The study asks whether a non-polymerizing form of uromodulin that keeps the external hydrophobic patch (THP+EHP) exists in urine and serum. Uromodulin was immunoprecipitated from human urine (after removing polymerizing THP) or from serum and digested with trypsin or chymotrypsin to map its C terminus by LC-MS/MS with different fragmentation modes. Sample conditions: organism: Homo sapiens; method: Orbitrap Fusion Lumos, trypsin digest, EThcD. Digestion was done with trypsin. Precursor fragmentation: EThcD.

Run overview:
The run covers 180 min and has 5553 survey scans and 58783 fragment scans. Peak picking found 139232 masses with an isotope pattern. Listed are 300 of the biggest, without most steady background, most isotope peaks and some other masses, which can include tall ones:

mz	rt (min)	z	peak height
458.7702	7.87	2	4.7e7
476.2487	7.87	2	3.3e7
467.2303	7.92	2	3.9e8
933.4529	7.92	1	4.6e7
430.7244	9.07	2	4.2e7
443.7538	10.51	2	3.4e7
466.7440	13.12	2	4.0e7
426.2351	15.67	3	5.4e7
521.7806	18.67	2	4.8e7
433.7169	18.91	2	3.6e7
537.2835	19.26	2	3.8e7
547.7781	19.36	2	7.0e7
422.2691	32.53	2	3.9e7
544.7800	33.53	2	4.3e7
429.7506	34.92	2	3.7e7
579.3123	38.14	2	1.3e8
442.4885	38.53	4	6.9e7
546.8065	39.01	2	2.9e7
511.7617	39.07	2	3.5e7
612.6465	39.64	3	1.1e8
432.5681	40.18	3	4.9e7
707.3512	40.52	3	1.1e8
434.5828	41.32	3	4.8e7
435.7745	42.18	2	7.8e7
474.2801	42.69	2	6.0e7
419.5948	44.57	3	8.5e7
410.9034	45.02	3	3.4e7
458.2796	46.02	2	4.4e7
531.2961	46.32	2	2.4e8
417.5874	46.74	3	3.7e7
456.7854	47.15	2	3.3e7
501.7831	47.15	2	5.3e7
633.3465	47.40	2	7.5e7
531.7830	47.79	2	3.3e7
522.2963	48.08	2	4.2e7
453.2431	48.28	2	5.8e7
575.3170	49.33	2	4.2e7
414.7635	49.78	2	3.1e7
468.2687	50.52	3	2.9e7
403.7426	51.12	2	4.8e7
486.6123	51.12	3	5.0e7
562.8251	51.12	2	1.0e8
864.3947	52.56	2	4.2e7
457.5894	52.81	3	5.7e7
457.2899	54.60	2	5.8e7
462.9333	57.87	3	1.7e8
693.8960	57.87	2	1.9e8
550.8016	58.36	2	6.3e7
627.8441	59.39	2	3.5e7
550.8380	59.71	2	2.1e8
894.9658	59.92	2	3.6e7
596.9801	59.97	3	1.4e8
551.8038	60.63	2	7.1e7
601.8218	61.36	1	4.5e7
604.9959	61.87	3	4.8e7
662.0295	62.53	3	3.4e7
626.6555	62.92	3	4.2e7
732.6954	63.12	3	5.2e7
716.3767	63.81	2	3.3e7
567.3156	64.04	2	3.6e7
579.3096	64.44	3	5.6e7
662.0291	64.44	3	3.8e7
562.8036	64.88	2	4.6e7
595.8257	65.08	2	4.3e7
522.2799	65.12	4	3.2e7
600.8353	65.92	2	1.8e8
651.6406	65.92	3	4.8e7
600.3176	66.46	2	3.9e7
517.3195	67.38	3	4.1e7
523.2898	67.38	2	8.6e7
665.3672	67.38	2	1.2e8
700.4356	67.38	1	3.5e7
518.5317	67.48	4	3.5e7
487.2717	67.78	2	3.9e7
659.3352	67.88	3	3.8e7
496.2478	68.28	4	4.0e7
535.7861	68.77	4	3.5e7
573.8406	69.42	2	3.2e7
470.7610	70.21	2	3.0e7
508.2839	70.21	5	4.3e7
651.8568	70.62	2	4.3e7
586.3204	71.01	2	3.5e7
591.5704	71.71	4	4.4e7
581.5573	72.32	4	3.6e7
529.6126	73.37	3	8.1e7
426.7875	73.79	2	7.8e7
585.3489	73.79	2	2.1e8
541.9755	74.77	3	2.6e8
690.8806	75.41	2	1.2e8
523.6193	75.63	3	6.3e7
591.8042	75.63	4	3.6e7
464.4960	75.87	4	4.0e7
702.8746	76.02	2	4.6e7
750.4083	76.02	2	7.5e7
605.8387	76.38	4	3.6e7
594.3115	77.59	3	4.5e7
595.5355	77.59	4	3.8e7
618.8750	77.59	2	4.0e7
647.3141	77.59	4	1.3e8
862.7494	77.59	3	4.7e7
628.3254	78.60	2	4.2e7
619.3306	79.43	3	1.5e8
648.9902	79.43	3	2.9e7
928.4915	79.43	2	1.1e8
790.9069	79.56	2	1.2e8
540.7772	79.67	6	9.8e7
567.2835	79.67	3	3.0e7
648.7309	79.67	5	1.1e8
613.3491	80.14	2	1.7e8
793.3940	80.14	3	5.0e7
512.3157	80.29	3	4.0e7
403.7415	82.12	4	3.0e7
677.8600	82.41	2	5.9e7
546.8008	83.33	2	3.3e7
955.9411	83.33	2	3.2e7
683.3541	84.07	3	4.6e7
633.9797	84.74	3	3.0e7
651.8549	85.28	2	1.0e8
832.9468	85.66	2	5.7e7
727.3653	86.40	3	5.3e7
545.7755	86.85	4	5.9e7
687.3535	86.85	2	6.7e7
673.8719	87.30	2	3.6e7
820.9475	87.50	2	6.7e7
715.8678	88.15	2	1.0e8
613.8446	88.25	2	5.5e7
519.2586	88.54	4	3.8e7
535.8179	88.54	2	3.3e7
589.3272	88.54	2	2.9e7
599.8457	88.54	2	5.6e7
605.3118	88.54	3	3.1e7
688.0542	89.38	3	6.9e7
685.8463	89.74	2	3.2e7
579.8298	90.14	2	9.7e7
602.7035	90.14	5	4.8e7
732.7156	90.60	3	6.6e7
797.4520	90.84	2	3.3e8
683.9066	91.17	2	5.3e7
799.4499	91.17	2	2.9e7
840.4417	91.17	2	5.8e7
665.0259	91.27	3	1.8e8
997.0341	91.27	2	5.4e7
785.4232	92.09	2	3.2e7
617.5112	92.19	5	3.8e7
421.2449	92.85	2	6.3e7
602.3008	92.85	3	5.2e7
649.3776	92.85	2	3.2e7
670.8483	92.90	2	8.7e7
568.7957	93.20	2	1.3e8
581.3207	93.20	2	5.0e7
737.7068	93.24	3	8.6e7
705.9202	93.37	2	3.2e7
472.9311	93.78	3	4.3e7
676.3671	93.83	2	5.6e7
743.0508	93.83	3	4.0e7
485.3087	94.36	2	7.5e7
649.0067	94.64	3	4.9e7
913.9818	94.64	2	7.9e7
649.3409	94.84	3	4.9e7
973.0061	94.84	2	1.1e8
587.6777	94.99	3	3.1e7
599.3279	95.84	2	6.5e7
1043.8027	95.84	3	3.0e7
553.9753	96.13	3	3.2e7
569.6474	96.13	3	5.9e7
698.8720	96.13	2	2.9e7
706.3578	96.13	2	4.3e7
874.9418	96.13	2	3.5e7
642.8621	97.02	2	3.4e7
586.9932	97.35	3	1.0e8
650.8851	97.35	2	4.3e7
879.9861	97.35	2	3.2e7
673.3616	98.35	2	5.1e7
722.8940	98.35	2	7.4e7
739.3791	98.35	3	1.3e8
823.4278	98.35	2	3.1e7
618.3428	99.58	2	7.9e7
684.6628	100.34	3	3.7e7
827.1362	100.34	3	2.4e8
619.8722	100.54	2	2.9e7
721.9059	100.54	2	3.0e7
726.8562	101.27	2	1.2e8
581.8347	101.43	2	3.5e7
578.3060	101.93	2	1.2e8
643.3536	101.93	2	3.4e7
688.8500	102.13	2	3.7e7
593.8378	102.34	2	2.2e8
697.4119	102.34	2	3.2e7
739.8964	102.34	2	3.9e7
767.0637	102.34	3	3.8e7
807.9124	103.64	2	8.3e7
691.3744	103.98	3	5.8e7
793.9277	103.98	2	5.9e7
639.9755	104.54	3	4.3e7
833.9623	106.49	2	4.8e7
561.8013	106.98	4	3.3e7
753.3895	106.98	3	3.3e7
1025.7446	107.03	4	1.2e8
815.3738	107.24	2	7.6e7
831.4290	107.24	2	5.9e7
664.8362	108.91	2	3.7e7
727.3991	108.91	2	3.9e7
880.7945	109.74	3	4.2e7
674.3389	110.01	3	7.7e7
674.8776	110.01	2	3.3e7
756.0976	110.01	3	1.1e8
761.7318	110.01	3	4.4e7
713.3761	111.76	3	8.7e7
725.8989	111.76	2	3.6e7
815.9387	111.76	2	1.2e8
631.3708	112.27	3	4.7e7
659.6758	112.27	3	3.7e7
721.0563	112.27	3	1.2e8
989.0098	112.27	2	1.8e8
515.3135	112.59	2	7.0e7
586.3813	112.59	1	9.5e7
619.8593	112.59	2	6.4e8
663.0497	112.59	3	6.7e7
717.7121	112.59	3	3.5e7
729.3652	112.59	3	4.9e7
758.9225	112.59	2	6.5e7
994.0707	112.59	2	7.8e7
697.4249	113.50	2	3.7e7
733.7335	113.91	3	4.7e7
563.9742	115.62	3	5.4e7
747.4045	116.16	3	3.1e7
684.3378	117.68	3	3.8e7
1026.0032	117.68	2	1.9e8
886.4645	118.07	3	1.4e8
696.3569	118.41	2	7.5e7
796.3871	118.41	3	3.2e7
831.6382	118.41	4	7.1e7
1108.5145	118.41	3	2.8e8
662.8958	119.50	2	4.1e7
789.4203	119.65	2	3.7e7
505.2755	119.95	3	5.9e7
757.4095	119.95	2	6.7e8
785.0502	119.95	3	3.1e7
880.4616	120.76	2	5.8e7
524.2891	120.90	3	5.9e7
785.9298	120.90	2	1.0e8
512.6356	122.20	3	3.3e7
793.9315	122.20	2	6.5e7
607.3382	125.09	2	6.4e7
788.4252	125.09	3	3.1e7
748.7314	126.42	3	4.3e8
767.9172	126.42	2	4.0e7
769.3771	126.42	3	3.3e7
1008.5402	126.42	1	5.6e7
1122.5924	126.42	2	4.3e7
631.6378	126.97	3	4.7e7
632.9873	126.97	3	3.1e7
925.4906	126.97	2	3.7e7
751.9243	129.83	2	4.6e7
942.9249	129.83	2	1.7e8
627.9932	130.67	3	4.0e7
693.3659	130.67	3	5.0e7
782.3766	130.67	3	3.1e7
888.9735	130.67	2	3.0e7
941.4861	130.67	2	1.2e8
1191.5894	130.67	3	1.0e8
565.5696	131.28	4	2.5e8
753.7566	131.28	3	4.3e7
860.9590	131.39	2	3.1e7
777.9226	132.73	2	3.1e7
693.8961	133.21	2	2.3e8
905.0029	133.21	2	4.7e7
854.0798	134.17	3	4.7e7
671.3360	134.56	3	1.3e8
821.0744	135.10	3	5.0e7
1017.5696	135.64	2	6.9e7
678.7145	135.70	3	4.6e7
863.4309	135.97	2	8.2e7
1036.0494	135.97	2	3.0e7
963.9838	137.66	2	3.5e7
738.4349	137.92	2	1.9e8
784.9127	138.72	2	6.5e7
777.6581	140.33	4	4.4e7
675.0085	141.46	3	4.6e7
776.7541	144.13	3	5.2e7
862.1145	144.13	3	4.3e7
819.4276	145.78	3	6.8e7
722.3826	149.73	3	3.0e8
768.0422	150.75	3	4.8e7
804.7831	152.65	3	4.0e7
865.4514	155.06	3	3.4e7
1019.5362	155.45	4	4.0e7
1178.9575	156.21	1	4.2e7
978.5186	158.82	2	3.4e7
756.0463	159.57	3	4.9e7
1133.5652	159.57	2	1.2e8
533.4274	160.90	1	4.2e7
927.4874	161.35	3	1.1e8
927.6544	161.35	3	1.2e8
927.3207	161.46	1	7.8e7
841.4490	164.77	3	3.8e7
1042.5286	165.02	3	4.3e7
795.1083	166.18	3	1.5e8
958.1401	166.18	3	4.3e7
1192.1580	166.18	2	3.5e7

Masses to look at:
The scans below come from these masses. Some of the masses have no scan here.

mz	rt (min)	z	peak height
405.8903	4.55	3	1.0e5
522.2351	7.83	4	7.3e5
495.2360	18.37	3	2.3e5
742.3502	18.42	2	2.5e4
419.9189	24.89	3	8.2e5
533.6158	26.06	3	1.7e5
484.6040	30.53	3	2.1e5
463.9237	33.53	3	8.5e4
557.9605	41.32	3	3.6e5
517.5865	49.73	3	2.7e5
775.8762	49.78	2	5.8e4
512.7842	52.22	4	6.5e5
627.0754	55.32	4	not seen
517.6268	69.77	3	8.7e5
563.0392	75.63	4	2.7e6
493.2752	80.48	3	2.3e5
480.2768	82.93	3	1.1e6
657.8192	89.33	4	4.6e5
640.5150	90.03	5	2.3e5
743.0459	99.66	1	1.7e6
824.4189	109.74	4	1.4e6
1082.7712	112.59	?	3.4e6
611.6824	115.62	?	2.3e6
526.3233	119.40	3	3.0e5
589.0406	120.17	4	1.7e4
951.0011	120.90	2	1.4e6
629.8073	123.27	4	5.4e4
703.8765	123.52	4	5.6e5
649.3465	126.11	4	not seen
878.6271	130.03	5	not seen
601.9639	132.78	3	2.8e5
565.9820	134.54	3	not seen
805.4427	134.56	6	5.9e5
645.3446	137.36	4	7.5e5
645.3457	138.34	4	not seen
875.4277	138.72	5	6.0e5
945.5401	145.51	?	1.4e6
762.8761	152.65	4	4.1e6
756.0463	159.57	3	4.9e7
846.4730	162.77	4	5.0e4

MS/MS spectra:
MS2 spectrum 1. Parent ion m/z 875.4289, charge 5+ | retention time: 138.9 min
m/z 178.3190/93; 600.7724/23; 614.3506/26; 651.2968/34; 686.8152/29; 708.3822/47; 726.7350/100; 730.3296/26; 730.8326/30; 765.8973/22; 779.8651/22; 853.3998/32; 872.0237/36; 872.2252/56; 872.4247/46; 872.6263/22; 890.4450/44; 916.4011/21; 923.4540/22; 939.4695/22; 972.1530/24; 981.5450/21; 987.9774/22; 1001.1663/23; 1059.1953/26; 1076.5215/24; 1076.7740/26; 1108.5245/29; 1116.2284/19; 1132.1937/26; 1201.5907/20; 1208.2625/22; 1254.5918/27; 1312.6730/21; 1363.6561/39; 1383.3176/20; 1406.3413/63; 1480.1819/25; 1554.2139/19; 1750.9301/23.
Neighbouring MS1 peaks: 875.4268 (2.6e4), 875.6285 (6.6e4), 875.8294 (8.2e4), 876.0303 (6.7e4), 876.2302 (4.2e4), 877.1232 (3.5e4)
Peaks accounted for:
  600.7724 y11^2
  651.2968 y12^2 +T
  686.8152 y13^2 +A
  730.3296 y14^2 +S
  779.8651 y15^2 +V
  853.3998 y16^2 +F
  916.4011 z8
  1108.5245 z21^2
  1480.1819 z27^2
  972.1530 b25^3
  1001.1663 b26^3 +S
  614.3506 c6
  981.5450 c9 +NRP
  708.3822 c12^2 +MRF
  765.8973 c13^2 +D
  923.4540 c15^2 +EW
  987.9774 c16^2 +E
  872.0237 precursor-17^5
  730.8326 y14^2+i
  872.2252 precursor-17^5+i
  872.4247 precursor-17^5+2i
  872.6263 precursor-17^5+3i
Candidate: LPSALDNRPMRFDEWEAISPQTIFVSATPGNYEAEHAGR
Confidence in the match: 90%

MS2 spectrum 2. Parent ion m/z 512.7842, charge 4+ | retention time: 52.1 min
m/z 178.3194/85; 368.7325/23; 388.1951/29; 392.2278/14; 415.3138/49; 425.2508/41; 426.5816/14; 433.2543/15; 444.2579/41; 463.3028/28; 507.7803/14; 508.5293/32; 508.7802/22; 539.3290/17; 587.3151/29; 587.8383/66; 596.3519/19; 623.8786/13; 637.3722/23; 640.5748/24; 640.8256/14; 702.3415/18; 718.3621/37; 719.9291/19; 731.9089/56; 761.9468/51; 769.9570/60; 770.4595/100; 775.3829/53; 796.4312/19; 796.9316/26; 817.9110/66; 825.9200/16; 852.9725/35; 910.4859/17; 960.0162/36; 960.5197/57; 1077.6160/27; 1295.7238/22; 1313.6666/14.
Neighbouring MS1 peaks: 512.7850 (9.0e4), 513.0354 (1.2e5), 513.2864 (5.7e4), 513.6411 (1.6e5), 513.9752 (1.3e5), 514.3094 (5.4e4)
Peaks accounted for:
  718.3621 y6
  775.3829 y7 +G
  388.1951 y7^2
  825.9200 y15^2
  587.3151 z5
  702.3415 z6 +D
  1313.6666 z12
  817.9110 z15^2 +HPS
  587.8383 b10^2
  392.2278 b10^3
  637.3722 b11^2 +V
  425.2508 b11^3
  444.2579 b12^3 +G
  415.3138 c3 +RIK
  368.7325 c6^2 +HPS
  433.2543 c7^2 +E
  539.3290 c9^2 +IV
  596.3519 c10^2 +N
  731.9089 c13^2 +VGD
  796.4312 c14^2 +E
  852.9725 c15^2 +I
  910.4859 c16^2 +D
  960.0162 c17^2 +V
  508.5293 precursor-17^4
  508.7802 precursor-17^4+i
  796.9316 c14^2+i
  960.5197 c17^2+i
Candidate: RIKHPSEIVNVGDEIDVK
Confidence in the match: 99%

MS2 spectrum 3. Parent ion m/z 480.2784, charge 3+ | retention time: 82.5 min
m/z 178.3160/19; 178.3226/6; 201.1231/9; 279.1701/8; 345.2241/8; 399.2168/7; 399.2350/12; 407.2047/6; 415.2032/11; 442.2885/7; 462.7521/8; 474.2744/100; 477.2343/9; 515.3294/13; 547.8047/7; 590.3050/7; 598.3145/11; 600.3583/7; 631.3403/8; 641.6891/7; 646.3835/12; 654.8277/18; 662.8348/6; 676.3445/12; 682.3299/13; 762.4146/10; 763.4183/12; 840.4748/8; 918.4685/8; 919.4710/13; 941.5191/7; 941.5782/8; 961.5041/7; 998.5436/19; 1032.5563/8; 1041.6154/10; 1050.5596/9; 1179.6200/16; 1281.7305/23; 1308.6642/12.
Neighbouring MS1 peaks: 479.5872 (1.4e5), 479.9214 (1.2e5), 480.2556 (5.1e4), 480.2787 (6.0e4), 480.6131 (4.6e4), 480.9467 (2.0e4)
Peaks accounted for:
  345.2241 y3 +IGR
  515.3294 y5 +GL
  442.2885 z4
  600.3583 z6 +TG
  1041.6154 z11
  646.3835 z13^2 +HI
  462.7521 b9^2
  547.8047 b11^2 +GL
  399.2168 c3 +MHI
  840.4748 c8
  941.5191 c9 +T
  998.5436 c10 +G
  1281.7305 c13 +LIG
  474.2744 precursor-18^3
Candidate: MHILLTGGTGLIGR
Confidence in the match: 98%

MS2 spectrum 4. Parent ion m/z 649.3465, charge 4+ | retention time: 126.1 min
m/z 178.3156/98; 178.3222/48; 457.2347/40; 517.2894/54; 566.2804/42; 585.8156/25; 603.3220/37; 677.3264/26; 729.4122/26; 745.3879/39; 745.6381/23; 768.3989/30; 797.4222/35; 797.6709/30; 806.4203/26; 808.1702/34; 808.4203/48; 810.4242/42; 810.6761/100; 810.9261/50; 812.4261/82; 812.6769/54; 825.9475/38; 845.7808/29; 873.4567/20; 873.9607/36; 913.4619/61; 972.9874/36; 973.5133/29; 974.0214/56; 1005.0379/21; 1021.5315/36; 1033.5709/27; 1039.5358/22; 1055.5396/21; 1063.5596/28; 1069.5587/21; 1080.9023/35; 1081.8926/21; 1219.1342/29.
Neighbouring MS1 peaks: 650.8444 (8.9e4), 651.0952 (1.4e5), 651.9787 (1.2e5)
Peaks accounted for:
  585.8156 z11^2
  768.3989 z14^2 +EHV
  729.4122 c7
  825.9475 c15^2
  1005.0379 c19^2
  1069.5587 c20^2 +E
  1219.1342 c23^2 +ALD
  457.2347 y4-17
  808.4203 b15-18^2
Candidate: LAADVLEM(ox)IAEHVKPGVTTEALDR
Confidence in the match: 90%

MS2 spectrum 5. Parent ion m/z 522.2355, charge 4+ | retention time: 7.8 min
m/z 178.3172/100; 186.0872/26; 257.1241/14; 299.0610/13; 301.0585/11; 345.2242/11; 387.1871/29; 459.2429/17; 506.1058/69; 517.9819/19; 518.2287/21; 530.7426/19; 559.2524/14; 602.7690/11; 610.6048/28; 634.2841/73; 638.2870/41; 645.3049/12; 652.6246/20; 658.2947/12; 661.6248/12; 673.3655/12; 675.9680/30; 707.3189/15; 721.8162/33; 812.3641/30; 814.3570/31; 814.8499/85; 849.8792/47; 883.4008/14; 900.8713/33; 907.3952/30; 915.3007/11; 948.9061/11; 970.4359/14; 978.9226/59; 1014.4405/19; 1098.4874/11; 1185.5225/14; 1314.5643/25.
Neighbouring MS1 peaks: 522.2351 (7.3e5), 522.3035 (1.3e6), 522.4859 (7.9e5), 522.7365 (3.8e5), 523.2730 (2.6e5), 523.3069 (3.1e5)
Peaks accounted for:
  610.6048 y18^3
  634.2841 y19^3 +A
  459.2429 z4
  645.3049 z6 +AD
  387.1871 z7^2 +Q
  530.7426 z10^2 +ASE
  559.2524 z11^2 +G
  602.7690 z12^2 +S
  638.2870 z13^2 +A
  814.3570 z16^2 +SQH
  849.8792 z17^2 +A
  907.3952 z18^2 +D
  652.6246 z20^3 +AA
  186.0872 b2 +NA
  257.1241 b3 +A
  812.3641 c8
  883.4008 c9 +A
  970.4359 c10 +S
  1098.4874 c12 +GA
  1185.5225 c13 +S
  1314.5643 c14 +E
  721.8162 c15^2 +Q
  814.8499 c17^2 +AD
  900.8713 c19^2 +DG
  978.9226 c20^2 +R
  345.2242 z3+1
  517.9819 precursor-17^4
  518.2287 precursor-17^4+i
Candidate: NAADASQHASGASEQADDGRK
Confidence in the match: 99%

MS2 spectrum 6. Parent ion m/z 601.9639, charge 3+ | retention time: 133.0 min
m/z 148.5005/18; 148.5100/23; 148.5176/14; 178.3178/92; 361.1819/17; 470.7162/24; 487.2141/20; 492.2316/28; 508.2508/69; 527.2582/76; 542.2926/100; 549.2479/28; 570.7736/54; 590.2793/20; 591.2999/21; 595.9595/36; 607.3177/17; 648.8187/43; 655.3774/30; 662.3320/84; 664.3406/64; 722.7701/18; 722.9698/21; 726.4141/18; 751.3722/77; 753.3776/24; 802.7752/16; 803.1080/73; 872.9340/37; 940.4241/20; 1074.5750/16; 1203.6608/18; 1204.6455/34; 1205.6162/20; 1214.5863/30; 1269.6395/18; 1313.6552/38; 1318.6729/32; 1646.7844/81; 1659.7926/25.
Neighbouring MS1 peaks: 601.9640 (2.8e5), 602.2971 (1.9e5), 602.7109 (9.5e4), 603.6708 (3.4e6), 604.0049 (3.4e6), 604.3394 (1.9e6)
Peaks accounted for:
  361.1819 y3 +EGR
  508.2508 y4 +F
  607.3177 y5 +V
  664.3406 y6 +G
  751.3722 y7 +S
  492.2316 z4
  591.2999 z5 +V
  1318.6729 z12
  1659.7926 z15 +EPD
  940.4241 b8
  487.2141 c4
  1214.5863 c11
  1313.6552 c12 +V
  1646.7844 c15 +FEG
  595.9595 precursor-18^3
Candidate: QEPDEVEILSGVFEGR
Confidence in the match: 99%

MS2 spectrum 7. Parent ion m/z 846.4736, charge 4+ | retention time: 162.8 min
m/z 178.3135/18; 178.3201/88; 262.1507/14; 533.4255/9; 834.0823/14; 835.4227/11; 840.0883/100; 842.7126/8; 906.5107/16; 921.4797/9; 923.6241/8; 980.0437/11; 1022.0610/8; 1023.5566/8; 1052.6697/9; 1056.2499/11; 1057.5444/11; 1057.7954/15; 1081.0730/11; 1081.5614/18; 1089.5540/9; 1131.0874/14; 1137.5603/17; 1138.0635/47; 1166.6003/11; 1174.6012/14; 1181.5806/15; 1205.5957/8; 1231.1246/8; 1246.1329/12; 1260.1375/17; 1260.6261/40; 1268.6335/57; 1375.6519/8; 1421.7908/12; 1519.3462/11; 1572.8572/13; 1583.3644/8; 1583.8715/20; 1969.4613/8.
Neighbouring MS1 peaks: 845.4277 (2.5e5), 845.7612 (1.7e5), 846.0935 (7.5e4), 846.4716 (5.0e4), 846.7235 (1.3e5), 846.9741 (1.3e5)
Peaks accounted for:
  1174.6012 y21^2
  906.5107 z16^2
  980.0437 z17^2 +F
  1023.5566 z18^2 +S
  1081.0730 z19^2 +D
  1166.6003 z21^2 +NG
  1231.1246 z22^2 +E
  923.6241 c8
  1052.6697 c9 +E
  1572.8572 c14
  1022.0610 c18^2
  1519.3462 c27^2
  1583.8715 c28^2 +E
  1056.2499 c28^3
Candidate: DLLPLILKENGDSFNIKDLLRPATFVPESK
Confidence in the match: 90%

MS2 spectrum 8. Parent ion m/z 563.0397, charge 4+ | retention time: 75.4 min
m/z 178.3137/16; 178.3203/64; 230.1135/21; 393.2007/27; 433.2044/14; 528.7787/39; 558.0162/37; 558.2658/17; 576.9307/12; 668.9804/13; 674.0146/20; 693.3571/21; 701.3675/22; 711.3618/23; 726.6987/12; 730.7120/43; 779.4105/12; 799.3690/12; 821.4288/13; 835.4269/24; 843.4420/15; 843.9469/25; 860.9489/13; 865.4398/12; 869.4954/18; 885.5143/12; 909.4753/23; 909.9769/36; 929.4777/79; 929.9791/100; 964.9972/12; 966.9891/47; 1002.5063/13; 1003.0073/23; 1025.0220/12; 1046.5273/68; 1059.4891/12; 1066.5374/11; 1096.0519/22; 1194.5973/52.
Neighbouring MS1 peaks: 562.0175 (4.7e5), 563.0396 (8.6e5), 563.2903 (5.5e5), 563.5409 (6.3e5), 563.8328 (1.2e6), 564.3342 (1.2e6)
Peaks accounted for:
  701.3675 y12^2
  779.4105 y14^2 +GV
  674.0146 y18^3
  393.2007 z3 +AYR
  528.7787 z9^2
  693.3571 z12^2 +TVE
  909.4753 z16^2
  966.9891 z17^2 +D
  1002.5063 z18^2 +A
  1066.5374 z19^2 +Q
  711.3618 z19^3
  230.1135 b2 +TQ
  433.2044 c4
  865.4398 c8
  1194.5973 c11 +TVE
  860.9489 c16^2
  929.4777 c17^2 +H
  964.9972 c18^2 +A
  1046.5273 c19^2 +Y
  909.9769 z16^2+i
  929.9791 c17^2+i
  1003.0073 z18^2+i
Candidate: TQADYIGVTVEGPFKPHAYR
Confidence in the match: 99%

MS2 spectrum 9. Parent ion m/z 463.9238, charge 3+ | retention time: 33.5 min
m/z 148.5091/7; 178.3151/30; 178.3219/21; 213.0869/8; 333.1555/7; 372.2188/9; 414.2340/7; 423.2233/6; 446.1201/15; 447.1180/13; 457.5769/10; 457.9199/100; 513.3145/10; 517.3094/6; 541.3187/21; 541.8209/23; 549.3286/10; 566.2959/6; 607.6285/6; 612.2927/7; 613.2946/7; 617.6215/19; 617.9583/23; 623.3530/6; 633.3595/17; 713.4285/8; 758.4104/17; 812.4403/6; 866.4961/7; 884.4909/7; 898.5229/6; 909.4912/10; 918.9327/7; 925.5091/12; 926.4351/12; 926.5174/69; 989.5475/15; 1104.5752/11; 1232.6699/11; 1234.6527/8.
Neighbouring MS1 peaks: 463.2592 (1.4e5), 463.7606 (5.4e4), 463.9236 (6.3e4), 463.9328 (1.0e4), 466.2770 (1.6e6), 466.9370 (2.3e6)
Peaks accounted for:
  549.3286 y9^2
  758.4104 z6
  541.3187 z9^2 +IIP
  423.2233 c3 +EYI
  633.3595 c5 +IP
  989.5475 c8 +KPM
  1104.5752 c9 +D
  1232.6699 c10 +K
  457.9199 precursor-18^3
  541.8209 z9^2+i
Candidate: EYIIPKPMDKR
Confidence in the match: 70%

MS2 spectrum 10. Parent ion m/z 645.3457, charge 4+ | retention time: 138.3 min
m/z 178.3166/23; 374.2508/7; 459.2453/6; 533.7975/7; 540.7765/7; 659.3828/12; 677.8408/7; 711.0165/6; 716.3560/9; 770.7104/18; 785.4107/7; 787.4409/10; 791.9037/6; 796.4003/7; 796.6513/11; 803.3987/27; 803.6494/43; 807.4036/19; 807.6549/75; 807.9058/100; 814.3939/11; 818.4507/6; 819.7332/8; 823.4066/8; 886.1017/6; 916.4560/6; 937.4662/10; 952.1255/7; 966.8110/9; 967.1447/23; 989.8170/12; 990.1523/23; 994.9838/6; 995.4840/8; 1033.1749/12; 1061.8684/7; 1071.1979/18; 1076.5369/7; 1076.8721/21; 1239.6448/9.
Peaks accounted for: none
Candidate: LAADVLEMIAEHVKPGVTTEALDR
Confidence in the match: 60%

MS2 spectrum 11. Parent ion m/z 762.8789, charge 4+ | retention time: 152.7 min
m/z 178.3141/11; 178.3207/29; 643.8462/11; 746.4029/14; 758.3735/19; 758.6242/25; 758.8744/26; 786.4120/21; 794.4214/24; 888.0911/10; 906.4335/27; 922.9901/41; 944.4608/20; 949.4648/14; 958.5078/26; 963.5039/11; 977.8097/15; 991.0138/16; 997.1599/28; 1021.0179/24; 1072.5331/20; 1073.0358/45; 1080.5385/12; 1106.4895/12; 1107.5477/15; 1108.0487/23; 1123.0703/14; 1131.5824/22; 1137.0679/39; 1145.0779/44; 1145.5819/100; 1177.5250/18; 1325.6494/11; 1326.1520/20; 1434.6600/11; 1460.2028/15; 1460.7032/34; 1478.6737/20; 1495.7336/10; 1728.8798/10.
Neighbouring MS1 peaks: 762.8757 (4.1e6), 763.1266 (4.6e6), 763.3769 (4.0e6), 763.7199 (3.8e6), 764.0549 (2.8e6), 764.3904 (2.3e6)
Peaks accounted for:
  794.4214 y14^2
  922.9901 y16^2 +KE
  958.5078 y17^2 +A
  1080.5385 y19^2 +DE
  888.0911 y24^3
  949.4648 y26^3 +LA
  643.8462 z11^2
  786.4120 z14^2 +EVG
  1072.5331 z19^2
  977.8097 z27^3
  746.4029 c8
  906.4335 c9 +C(cam)
  1478.6737 c14
  1325.6494 c24^2
  1460.2028 c27^2 +DPG
  758.3735 precursor-18^4
  758.6242 precursor-17^4
  758.8744 precursor-17^4+i
  1073.0358 z19^2+i
  1326.1520 c24^2+i
  1460.7032 c27^2+i
Candidate: TTLADVAGC(cam)DEAKEEVGELVEFLRDPGK
Confidence in the match: 90%

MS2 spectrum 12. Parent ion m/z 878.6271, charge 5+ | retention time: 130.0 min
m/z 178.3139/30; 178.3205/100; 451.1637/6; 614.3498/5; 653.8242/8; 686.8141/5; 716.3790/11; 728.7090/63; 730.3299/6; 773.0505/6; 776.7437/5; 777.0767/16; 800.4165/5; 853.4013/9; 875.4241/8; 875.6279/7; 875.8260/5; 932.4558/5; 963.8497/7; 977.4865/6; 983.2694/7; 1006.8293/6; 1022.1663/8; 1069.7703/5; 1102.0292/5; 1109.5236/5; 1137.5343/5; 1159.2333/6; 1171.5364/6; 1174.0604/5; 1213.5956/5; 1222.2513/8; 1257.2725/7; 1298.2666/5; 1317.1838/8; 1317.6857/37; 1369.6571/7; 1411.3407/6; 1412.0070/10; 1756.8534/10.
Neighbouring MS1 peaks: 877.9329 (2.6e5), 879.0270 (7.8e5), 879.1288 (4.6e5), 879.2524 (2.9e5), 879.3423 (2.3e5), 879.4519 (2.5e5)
Relative to scan 1, the neutral mass is about 15.99 Da heavier. The peaks in common include that scan's c6, y13^2, y14^2 and y16^2. Moved by the same mass, divided by the ion's charge: that scan's b25^3 to 977.4865, c12^2 to 716.3790.
Peaks accounted for:
  686.8141 y13^2
  730.3299 y14^2 +S
  853.4013 y16^2 +FV
  977.4865 b25^3
  614.3498 c6
  716.3790 c12^2
  1411.3407 c38^3
Candidate: LPSALDNRPM(ox)RFDEWEAISPQTIFVSATPGNYEAEHAGR
Confidence in the match: 60%

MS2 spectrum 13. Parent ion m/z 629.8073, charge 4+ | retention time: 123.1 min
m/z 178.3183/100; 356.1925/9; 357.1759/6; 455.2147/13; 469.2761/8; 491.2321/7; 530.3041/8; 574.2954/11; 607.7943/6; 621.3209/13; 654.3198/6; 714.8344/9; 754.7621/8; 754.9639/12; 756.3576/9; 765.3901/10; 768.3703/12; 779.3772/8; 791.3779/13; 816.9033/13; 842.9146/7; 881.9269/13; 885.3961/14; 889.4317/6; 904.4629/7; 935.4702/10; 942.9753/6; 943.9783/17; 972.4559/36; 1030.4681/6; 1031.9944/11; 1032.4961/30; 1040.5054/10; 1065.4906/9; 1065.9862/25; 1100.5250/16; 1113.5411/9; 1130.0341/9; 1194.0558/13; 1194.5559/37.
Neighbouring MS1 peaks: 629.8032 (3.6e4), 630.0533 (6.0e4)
Peaks accounted for:
  768.3703 y13^2
  574.2954 z5
  816.9033 z14^2
  1031.9944 z18^2
  1100.5250 z19^2 +H
  491.2321 b8^2
  455.2147 c3 +WNH
  756.3576 c6 +GPF
  885.3961 c7 +E
  779.3772 c13^2
  972.4559 c16^2 +AEW
  1065.4906 c18^2 +DA
  1194.0558 c20^2 +KE
Candidate: WNHGPFEIPADIYAEWDAKEK
Confidence in the match: 90%

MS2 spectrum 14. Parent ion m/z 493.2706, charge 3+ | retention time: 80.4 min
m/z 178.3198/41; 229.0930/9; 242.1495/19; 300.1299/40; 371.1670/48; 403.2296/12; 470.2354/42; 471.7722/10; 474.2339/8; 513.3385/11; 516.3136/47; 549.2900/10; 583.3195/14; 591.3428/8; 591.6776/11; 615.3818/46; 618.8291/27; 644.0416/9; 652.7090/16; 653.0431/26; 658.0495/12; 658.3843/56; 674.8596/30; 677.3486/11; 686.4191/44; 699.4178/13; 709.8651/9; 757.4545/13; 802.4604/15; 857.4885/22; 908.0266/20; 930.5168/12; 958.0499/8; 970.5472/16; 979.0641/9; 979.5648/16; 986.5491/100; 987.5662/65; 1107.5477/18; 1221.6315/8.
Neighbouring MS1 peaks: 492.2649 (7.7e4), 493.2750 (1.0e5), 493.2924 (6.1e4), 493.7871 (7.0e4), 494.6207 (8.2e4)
Peaks accounted for:
  618.8291 y10^2
  549.2900 z5
  677.3486 z6 +Q
  1107.5477 z9 +FPW
  242.1495 b2 +LQ
  802.4604 c6
  930.5168 c7 +Q
  674.8596 c11^2
  1221.6315 z10+1
Candidate: LQLFPWQHPPSK
Confidence in the match: 90%

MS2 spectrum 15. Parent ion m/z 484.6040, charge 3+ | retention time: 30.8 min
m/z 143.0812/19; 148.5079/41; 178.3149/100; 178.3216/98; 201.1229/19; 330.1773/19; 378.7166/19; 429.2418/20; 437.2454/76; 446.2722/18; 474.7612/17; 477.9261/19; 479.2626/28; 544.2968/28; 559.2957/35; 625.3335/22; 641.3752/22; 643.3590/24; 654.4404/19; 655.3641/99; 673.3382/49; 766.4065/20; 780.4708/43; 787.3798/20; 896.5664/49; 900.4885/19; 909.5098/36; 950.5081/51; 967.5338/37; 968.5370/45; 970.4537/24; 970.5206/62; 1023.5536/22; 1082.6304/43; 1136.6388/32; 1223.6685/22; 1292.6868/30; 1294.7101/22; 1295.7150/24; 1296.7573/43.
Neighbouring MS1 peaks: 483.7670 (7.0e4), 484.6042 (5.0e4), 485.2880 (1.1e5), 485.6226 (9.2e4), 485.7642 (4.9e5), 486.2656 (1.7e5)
Peaks accounted for:
  446.2722 y4
  655.3641 y12^2
  437.2454 y12^3
  544.2968 z5
  673.3382 z6 +E
  787.3798 z7 +N
  143.0812 b2 +AA
  780.4708 c8
  909.5098 c9 +E
  1023.5536 c10 +N
  1136.6388 c11 +I
  1223.6685 c12 +S
  1294.7101 c13 +A
  429.2418 y4-17
  1292.6868 y12-17
  1295.7150 c13+i
Candidate: AAPKAPINENISAR
Confidence in the match: 99%

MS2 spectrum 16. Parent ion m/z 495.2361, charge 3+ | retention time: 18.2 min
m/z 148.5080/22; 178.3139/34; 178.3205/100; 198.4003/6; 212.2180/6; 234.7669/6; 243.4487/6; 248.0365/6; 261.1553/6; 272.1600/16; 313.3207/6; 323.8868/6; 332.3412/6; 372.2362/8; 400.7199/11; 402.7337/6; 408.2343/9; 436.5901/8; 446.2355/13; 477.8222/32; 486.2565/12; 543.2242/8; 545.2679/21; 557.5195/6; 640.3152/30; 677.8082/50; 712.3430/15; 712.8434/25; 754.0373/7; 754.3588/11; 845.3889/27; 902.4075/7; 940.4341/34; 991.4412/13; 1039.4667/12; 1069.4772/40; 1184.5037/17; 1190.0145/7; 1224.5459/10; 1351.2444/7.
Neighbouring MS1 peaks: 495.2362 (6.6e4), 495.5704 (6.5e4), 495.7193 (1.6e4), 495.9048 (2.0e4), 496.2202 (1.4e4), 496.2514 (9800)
Peaks accounted for:
  545.2679 z5
  845.3889 z7 +NW
  902.4075 z8 +G
  1039.4667 z9 +H
  1224.5459 z11 +QG
  261.1553 c2 +DK
  446.2355 c4 +QG
  640.3152 c6 +HG
  754.3588 c7 +N
  940.4341 c8 +W
  1069.4772 c9 +E
  1184.5037 c10 +D
  677.8082 c12^2 +IG
Candidate: DKQGHGNWEDIGK
Confidence in the match: 99%

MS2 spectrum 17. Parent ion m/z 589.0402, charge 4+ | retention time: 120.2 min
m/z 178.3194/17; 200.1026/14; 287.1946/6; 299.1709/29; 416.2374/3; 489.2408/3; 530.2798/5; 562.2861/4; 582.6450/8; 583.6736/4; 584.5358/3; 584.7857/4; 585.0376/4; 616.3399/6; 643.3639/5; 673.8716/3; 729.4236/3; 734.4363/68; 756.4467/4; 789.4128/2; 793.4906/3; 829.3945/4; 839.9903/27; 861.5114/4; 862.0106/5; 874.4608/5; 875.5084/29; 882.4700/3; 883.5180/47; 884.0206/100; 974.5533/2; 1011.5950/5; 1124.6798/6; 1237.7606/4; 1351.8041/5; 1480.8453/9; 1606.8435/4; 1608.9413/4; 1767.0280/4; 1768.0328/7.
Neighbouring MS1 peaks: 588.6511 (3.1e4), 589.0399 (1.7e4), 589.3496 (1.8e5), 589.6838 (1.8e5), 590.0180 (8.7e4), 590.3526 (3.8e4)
Peaks accounted for:
  584.5358 precursor-18^4
  584.7857 precursor-17^4
  585.0376 precursor-17^4+i
Candidate: HC(cam)SNALDLATWLEQQPQVSR
Confidence in the match: 60%

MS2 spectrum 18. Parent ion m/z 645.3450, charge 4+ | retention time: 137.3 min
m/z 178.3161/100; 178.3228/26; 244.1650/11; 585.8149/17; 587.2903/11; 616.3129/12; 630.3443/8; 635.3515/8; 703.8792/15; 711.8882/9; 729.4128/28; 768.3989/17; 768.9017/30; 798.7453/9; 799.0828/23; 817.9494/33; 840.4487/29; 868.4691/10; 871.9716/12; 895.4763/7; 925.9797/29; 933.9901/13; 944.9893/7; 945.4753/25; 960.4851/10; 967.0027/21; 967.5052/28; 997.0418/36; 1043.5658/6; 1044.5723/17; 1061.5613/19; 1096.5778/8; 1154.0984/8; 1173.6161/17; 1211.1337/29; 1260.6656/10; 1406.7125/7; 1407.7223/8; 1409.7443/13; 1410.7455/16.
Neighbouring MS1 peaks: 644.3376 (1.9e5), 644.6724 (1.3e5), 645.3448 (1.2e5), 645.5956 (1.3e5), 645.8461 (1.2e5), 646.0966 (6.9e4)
Relative to scan 4, the neutral mass is about 16.01 Da lighter. Recurring here: scan 4's c7, z11^2 and z14^2. Moved by the same mass, divided by the ion's charge: scan 4's c15^2 to 817.9494, c19^2 to 997.0418, c20^2 to 1061.5613, c23^2 to 1211.1337.
Peaks accounted for:
  711.8882 y13^2
  868.4691 y16^2 +IAE
  933.9901 y17^2 +M
  798.7453 y22^3
  587.2903 z5
  945.4753 z9
  585.8149 z11^2 +KP
  635.3515 z12^2 +V
  703.8792 z13^2 +H
  768.3989 z14^2 +E
  925.9797 z17^2 +MIA
  1096.5778 z20^2 +VLE
  1154.0984 z21^2 +D
  729.4128 c7
  1044.5723 c10 +MIA
  1173.6161 c11 +E
  1409.7443 c13 +HV
  817.9494 c15^2 +KP
  997.0418 c19^2
  1061.5613 c20^2 +E
  1211.1337 c23^2 +ALD
  1043.5658 c10-1
  768.9017 z14^2+i
  799.0828 y22^3+i
  1410.7455 c13+i
Candidate: LAADVLEMIAEHVKPGVTTEALDR
Confidence in the match: 99%

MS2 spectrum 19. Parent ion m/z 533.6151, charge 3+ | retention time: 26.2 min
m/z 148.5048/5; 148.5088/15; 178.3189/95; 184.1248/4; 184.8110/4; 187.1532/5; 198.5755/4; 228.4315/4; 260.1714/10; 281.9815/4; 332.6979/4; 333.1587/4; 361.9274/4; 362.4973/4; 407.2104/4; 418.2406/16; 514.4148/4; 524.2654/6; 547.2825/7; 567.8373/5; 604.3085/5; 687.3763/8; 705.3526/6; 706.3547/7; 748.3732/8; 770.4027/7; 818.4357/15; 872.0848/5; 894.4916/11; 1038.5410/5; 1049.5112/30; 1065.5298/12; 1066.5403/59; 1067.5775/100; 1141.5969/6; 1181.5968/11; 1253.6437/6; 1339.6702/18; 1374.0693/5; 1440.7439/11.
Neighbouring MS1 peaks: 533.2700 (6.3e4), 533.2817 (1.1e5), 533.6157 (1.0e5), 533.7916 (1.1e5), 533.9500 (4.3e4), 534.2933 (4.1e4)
Peaks accounted for: none
Candidate: not identified

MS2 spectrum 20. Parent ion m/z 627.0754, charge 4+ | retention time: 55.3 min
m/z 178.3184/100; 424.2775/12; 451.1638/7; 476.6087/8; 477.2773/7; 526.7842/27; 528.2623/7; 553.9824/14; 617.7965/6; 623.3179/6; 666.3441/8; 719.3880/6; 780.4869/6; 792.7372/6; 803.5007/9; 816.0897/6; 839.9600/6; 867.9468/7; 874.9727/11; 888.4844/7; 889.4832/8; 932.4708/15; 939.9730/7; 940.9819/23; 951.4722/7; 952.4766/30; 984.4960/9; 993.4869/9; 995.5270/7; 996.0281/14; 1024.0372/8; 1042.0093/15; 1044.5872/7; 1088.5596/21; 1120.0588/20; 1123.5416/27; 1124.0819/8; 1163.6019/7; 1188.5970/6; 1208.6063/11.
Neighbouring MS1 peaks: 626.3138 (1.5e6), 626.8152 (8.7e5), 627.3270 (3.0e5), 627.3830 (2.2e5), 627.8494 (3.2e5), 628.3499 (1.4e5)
Peaks accounted for:
  719.3880 z14^2
  839.9600 z16^2 +QI
  984.4960 z18^2 +EC(cam)
  1042.0093 z19^2 +D
  1120.0588 z20^2 +R
  424.2775 c3 +LHR
  888.4844 c15^2
  995.5270 c17^2 +DV
  1024.0372 c18^2 +G
  1088.5596 c19^2 +E
  1124.0819 c20^2 +A
  1188.5970 c21^2 +E
  792.7372 c21^3
  996.0281 c17^2+i
Candidate: LHRDEC(cam)QIALSPKPLDVGEAEK
Confidence in the match: 99%

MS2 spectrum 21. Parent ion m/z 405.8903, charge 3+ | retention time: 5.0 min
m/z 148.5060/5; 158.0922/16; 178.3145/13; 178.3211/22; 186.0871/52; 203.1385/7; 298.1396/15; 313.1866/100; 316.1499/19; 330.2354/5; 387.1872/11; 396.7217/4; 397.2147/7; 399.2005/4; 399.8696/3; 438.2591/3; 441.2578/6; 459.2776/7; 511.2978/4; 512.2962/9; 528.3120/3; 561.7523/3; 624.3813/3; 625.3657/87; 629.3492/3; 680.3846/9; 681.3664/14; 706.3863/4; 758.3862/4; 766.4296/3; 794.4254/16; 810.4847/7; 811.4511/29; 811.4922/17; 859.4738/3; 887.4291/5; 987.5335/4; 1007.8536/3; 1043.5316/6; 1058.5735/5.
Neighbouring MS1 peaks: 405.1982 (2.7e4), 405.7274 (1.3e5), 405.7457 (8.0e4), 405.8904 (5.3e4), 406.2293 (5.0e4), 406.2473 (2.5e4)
Peaks accounted for:
  629.3492 z6
  758.3862 z7 +E
  887.4291 z8 +E
  1043.5316 z9 +R
  330.2354 c2 +RR
  459.2776 c3 +E
  859.4738 c7
  987.5335 c8 +Q
  1058.5735 c9 +A
  158.0922 y1-17
Candidate: RREESLAQAR
Confidence in the match: 90%

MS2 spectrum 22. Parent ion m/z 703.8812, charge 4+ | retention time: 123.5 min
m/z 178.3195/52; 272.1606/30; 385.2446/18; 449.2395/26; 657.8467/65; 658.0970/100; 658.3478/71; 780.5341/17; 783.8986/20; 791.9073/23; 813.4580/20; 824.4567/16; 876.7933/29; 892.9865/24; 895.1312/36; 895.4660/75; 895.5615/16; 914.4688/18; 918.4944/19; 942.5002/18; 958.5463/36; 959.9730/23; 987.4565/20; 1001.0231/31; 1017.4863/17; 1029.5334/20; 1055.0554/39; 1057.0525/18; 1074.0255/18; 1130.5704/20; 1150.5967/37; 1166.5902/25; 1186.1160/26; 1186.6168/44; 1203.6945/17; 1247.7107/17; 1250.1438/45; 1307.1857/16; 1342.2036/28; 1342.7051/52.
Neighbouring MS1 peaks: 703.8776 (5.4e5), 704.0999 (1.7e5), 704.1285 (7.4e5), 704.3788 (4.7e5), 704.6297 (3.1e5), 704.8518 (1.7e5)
Peaks accounted for:
  791.9073 y15^2
  876.7933 y25^3
  657.8467 y25^4
  813.4580 z8
  942.5002 z9 +E
  1029.5334 z10 +S
  1166.5902 z11 +H
  783.8986 z15^2
  959.9730 z18^2 +QSH
  1017.4863 z19^2 +D
  1074.0255 z20^2 +L
  1130.5704 z21^2 +L
  780.5341 c8
  895.5615 c9 +D
  1247.7107 c12 +QSH
  824.4567 c16^2
  892.9865 c17^2 +H
  1001.0231 c19^2 +SE
  1150.5967 c22^2 +ALD
  1186.1160 c23^2 +A
  1250.1438 c24^2 +Q
  1342.2036 c26^2 +LA
  895.1312 c26^3
  272.1606 internal GIT
  658.0970 y25^4+i
  658.3478 y25^4+2i
  895.4660 c26^3+i
  1186.6168 c23^2+i
  1342.7051 c26^2+i
Candidate: IAPLAALLDQSHGITEHSEALDAQLAK
Confidence in the match: 90%

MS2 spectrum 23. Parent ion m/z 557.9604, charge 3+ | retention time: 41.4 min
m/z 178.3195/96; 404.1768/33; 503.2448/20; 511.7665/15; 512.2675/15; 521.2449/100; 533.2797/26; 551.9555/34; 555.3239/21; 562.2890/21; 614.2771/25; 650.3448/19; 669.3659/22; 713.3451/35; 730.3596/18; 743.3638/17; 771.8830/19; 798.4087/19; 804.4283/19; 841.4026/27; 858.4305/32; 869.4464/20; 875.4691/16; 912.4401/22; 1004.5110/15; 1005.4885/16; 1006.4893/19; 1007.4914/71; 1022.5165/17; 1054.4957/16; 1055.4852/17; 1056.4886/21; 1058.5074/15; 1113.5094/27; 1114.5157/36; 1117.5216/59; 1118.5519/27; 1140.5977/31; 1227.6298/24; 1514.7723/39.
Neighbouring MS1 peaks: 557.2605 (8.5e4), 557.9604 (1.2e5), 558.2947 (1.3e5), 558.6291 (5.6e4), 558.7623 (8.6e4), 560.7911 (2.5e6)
Peaks accounted for:
  650.3448 y6
  730.3596 y14^2
  533.2797 z5
  804.4283 z8 +GLT
  875.4691 z9 +A
  1004.5110 z10 +E
  1118.5519 z11 +N
  771.8830 z15^2
  1022.5165 b10
  511.7665 b10^2
  562.2890 b11^2 +T
  555.3239 c5
  669.3659 c6 +N
  798.4087 c7 +E
  869.4464 c8 +A
  1140.5977 c11 +GLT
  1227.6298 c12 +S
  1514.7723 c15 +SLS
  1005.4885 b10-17
  551.9555 precursor-18^3
  512.2675 b10^2+i
  1006.4893 b10-17+i
Candidate: LVSTHNEAGLTSSLSR
Confidence in the match: 99%
Likely interfering peptide: GLQADEVQAEG (2+), giving y4 404.1768, y5 503.2448, b6 614.2771, b7 713.3451, b8 841.4026, b9 912.4401

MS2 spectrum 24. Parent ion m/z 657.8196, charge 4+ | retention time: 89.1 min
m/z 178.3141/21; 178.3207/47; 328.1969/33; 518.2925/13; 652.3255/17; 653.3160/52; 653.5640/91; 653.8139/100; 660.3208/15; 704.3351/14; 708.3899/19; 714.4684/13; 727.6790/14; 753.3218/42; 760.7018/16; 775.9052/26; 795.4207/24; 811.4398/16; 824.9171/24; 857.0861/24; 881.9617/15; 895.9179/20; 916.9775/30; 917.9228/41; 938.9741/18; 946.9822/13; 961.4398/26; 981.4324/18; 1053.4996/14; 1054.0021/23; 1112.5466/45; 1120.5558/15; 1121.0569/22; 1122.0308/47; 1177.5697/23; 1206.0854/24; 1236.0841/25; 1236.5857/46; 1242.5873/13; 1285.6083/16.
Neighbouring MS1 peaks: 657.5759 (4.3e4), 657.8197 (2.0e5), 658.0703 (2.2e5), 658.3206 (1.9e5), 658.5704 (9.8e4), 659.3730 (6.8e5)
Peaks accounted for:
  811.4398 y7
  775.9052 y14^2
  708.3899 z6
  795.4207 z7 +S
  824.9171 z15^2
  1242.5873 z22^2
  981.4324 c8
  917.9228 c16^2
  961.4398 c17^2 +S
  1053.4996 c19^2 +AI
  1122.0308 c20^2 +H
  1236.0841 c22^2 +EV
  653.3160 precursor-18^4
  653.5640 precursor-17^4
  653.8139 precursor-17^4+i
  1054.0021 c19^2+i
  1236.5857 c22^2+i
Candidate: QMDSPYEINPAGYTIHSAIHEVR
Confidence in the match: 90%

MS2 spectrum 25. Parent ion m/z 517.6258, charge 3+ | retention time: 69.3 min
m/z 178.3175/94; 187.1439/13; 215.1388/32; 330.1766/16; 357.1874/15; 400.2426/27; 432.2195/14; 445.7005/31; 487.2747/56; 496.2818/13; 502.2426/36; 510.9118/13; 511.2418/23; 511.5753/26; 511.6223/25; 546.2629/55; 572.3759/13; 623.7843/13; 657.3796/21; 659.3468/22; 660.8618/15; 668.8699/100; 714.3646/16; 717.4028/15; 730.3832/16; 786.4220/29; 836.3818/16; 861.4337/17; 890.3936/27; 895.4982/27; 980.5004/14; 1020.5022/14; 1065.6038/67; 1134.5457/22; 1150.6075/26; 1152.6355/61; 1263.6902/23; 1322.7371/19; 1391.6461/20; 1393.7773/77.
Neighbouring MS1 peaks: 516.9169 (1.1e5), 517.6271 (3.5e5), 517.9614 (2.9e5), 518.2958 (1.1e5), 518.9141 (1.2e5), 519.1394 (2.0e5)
Peaks accounted for:
  668.8699 y14^2
  400.2426 z4
  487.2747 z5 +S
  657.3796 z7 +LG
  786.4220 z8 +E
  980.5004 z10 +HG
  1150.6075 z12 +LG
  1263.6902 z13 +L
  660.8618 z14^2 +G
  717.4028 z15^2 +L
  215.1388 b2 +TL
  496.2818 b10^2
  572.3759 c6
  895.4982 c9 +HGE
  1065.6038 c11 +LG
  1152.6355 c12 +S
  1322.7371 c14 +AV
  1393.7773 c15 +A
  187.1439 a2
  511.6223 precursor-18^3
Candidate: TLGLLGHGELGSAVAR
Confidence in the match: 99%
Likely interfering peptide: HWGAGYFAINEAGR (3+), giving y4 432.2195, y5 546.2629, y6 659.3468, y7 730.3832, b8 890.3936

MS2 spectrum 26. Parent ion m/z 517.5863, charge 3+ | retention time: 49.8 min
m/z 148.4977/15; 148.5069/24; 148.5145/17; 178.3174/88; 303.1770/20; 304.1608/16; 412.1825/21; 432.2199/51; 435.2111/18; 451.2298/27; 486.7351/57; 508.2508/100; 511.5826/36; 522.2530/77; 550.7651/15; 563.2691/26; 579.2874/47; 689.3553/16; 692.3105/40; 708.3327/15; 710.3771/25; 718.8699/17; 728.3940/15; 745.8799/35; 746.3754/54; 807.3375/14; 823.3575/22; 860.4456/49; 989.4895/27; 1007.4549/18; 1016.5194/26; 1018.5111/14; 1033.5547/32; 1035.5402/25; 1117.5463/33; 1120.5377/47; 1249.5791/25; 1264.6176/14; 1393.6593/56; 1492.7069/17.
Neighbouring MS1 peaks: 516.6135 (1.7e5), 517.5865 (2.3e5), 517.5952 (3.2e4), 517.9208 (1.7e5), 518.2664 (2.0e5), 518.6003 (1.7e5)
Peaks accounted for:
  304.1608 y2 +ER
  451.2298 y3 +F
  508.2508 y4 +G
  579.2874 y5 +A
  708.3327 y6 +E
  823.3575 y7 +D
  412.1825 y7^2
  435.2111 z3 +FER
  563.2691 z5 +AG
  692.3105 z6 +E
  807.3375 z7 +D
  1007.4549 z9 +TV
  1120.5377 z10 +L
  1249.5791 z11 +E
  728.3940 b6
  486.7351 b8^2 +DE
  522.2530 b9^2 +A
  550.7651 b10^2 +G
  303.1770 c2 +ER
  432.2199 c3 +E
  860.4456 c7
  989.4895 c8 +E
  1117.5463 c10 +AG
  1264.6176 c11 +F
  1393.6593 c12 +E
  710.3771 b6-18
  511.5826 precursor-18^3
Candidate: ERELTVDEAGFER
Confidence in the match: 99%

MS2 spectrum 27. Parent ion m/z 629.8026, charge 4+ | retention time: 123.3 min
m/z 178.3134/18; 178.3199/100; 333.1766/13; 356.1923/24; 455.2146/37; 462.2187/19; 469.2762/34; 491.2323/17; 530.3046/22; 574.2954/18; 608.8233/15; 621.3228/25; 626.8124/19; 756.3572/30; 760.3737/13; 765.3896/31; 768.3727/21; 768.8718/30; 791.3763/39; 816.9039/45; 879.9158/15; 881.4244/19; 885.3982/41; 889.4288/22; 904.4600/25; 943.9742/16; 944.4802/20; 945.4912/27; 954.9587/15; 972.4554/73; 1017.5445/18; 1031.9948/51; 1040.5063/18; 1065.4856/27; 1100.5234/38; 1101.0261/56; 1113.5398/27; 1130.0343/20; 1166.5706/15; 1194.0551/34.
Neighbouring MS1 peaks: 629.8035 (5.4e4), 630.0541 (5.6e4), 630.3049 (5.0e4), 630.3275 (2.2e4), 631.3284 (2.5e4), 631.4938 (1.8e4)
Same precursor as scan 13 and at about the same time. The peaks in common include scan 13's c16^2, c18^2, c20^2, y13^2, z5, z14^2, z18^2 and z19^2.
Peaks accounted for:
  626.8124 y10^2
  768.3727 y13^2 +PAD
  574.2954 z5
  760.3737 z6 +W
  816.9039 z14^2
  881.4244 z15^2 +E
  954.9587 z16^2 +F
  1031.9948 z18^2 +GP
  1100.5234 z19^2 +H
  491.2323 b8^2
  455.2146 c3 +WNH
  756.3572 c6 +GPF
  885.3982 c7 +E
  1166.5706 c10 +IPA
  972.4554 c16^2
  1065.4856 c18^2 +DA
  1194.0551 c20^2 +KE
  768.8718 y13^2+i
  1101.0261 z19^2+i
Candidate: WNHGPFEIPADIYAEWDAKEK
Confidence in the match: 99%

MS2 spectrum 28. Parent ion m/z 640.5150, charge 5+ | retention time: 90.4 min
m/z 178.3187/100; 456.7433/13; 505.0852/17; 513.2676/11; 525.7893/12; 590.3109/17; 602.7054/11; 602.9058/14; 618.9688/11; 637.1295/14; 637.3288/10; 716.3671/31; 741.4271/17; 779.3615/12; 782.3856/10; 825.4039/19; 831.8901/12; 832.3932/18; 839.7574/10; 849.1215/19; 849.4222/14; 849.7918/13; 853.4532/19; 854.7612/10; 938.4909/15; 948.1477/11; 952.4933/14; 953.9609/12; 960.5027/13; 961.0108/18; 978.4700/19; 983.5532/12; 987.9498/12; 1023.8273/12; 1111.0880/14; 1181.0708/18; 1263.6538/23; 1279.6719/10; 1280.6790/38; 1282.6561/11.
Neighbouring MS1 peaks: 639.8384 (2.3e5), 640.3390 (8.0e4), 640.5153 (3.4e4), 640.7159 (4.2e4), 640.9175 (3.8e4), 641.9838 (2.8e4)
Peaks accounted for:
  831.8901 y14^2
  987.9498 z17^2
  1181.0708 c20^2
  839.7574 c21^3 +R
  1023.8273 c26^3
  832.3932 y14^2+i
Candidate: LHDVLTRPFEEQAGMEQYAQRPPDWGK
Confidence in the match: 60%

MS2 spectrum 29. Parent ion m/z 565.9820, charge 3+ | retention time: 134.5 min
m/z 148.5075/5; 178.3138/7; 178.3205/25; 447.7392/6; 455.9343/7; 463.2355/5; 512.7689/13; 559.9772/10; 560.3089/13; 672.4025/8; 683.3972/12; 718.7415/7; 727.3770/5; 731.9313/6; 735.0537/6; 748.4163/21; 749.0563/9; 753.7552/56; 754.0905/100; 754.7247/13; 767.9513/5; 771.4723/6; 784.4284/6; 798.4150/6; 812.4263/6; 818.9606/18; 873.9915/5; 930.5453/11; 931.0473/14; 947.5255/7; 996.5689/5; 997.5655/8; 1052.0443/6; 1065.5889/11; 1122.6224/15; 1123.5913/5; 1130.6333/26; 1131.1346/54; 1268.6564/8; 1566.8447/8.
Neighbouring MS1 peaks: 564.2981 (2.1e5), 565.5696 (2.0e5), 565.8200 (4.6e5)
Peaks accounted for:
  672.4025 y6
  771.4723 y7 +V
  1268.6564 z12
  1566.8447 c15
  559.9772 precursor-18^3
  560.3089 precursor-17^3
Candidate: QLLGDPDSVVQGLLNK
Confidence in the match: 90%

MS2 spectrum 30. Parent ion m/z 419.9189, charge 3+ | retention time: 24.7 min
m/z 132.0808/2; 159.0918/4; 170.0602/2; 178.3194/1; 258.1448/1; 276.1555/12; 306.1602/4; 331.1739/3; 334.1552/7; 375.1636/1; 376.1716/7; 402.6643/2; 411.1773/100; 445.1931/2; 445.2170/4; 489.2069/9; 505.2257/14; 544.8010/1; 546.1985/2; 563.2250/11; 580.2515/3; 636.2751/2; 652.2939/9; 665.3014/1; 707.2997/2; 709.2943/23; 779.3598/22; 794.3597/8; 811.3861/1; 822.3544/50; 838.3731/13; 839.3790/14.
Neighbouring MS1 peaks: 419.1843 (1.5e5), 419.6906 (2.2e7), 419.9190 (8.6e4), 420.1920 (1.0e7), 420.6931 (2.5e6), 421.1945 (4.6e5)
Peaks accounted for: none
Candidate: GLKVEVLDEKK
Confidence in the match: 60%

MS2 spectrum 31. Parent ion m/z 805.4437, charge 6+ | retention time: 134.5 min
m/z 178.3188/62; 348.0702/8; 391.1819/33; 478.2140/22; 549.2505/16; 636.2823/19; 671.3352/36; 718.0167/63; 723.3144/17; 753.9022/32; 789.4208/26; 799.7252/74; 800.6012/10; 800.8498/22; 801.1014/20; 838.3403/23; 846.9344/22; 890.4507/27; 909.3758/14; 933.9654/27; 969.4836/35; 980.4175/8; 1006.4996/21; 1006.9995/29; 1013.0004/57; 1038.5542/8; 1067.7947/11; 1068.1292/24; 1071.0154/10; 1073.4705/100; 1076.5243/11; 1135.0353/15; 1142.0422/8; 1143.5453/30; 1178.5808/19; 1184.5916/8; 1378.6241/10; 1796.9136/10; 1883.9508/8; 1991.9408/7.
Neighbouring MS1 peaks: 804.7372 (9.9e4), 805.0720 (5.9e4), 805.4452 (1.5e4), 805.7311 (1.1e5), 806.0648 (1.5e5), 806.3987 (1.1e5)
Peaks accounted for: none
Candidate: no reliable match
A peptide near this m/z would explain some peaks: LASHGLDLVDAMVIAADSSASDEK (3+), giving y3 391.1819, y4 478.2140, y5 549.2505, y6 636.2823, y7 723.3144, y8 838.3403, y9 909.3758, y10 980.4175

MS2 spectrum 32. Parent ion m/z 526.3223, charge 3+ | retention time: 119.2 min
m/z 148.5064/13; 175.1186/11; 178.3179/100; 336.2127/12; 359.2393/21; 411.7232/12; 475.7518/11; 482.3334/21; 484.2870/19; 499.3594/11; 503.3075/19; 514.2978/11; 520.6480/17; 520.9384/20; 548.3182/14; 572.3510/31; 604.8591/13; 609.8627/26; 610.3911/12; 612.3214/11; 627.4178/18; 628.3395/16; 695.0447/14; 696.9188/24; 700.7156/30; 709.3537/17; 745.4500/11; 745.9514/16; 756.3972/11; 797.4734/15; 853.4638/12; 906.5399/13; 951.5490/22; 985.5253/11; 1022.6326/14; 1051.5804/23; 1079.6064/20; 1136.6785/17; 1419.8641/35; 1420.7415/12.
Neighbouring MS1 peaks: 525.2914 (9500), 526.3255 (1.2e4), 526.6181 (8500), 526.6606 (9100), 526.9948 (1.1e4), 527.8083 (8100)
Peaks accounted for:
  175.1186 y1 +R
  359.2393 y3 +LA
  572.3510 y5 +NV
  336.2127 y6^2 +V
  484.2870 y10^2
  548.3182 y11^2 +Q
  604.8591 y12^2 +L
  696.9188 y14^2 +LA
  797.4734 z8
  951.5490 z10 +GP
  1079.6064 z11 +Q
  745.4500 z15^2
  482.3334 b5
  610.3911 b6 +Q
  906.5399 b10
  499.3594 c5
  627.4178 c6 +Q
  1022.6326 c11
  1136.6785 c12 +N
  1419.8641 c15 +VLA
  520.6480 precursor-17^3
  745.9514 z15^2+i
Candidate: ALLALQGPAAVNVLAR
Confidence in the match: 99%
Likely interfering peptide: FAYVDILQNPEIR (3+), giving y4 514.2978, y5 628.3395, b6 709.3537, y6 756.3972

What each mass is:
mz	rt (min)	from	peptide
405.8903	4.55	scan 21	RREESLAQAR
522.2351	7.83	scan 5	NAADASQHASGASEQADDGRK
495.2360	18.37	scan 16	DKQGHGNWEDIGK
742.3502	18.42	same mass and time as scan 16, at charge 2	DKQGHGNWEDIGK
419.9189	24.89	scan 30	GLKVEVLDEKK (uncertain)
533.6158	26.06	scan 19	unassigned
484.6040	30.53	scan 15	AAPKAPINENISAR
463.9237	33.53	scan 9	EYIIPKPMDKR (uncertain)
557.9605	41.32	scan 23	LVSTHNEAGLTSSLSR
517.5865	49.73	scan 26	ERELTVDEAGFER
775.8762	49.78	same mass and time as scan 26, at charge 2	ERELTVDEAGFER
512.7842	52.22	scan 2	RIKHPSEIVNVGDEIDVK
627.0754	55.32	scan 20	LHRDEC(cam)QIALSPKPLDVGEAEK
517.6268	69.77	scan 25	TLGLLGHGELGSAVAR
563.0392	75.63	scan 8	TQADYIGVTVEGPFKPHAYR
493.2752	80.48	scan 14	LQLFPWQHPPSK
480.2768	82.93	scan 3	MHILLTGGTGLIGR
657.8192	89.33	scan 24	QMDSPYEINPAGYTIHSAIHEVR
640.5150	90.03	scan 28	LHDVLTRPFEEQAGMEQYAQRPPDWGK (uncertain)
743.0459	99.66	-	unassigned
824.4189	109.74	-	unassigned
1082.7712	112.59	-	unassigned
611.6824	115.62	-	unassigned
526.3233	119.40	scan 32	ALLALQGPAAVNVLAR
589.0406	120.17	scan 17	HC(cam)SNALDLATWLEQQPQVSR (uncertain)
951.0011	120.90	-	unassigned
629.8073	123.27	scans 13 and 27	WNHGPFEIPADIYAEWDAKEK
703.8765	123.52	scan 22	IAPLAALLDQSHGITEHSEALDAQLAK
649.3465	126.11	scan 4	LAADVLEM(ox)IAEHVKPGVTTEALDR
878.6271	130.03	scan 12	LPSALDNRPM(ox)RFDEWEAISPQTIFVSATPGNYEAEHAGR (uncertain)
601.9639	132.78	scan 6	QEPDEVEILSGVFEGR
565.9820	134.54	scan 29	QLLGDPDSVVQGLLNK
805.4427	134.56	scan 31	unassigned
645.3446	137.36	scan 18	LAADVLEMIAEHVKPGVTTEALDR
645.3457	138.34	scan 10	LAADVLEMIAEHVKPGVTTEALDR (uncertain)
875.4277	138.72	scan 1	LPSALDNRPMRFDEWEAISPQTIFVSATPGNYEAEHAGR
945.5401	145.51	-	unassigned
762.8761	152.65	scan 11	TTLADVAGC(cam)DEAKEEVGELVEFLRDPGK
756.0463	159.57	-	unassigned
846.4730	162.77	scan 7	DLLPLILKENGDSFNIKDLLRPATFVPESK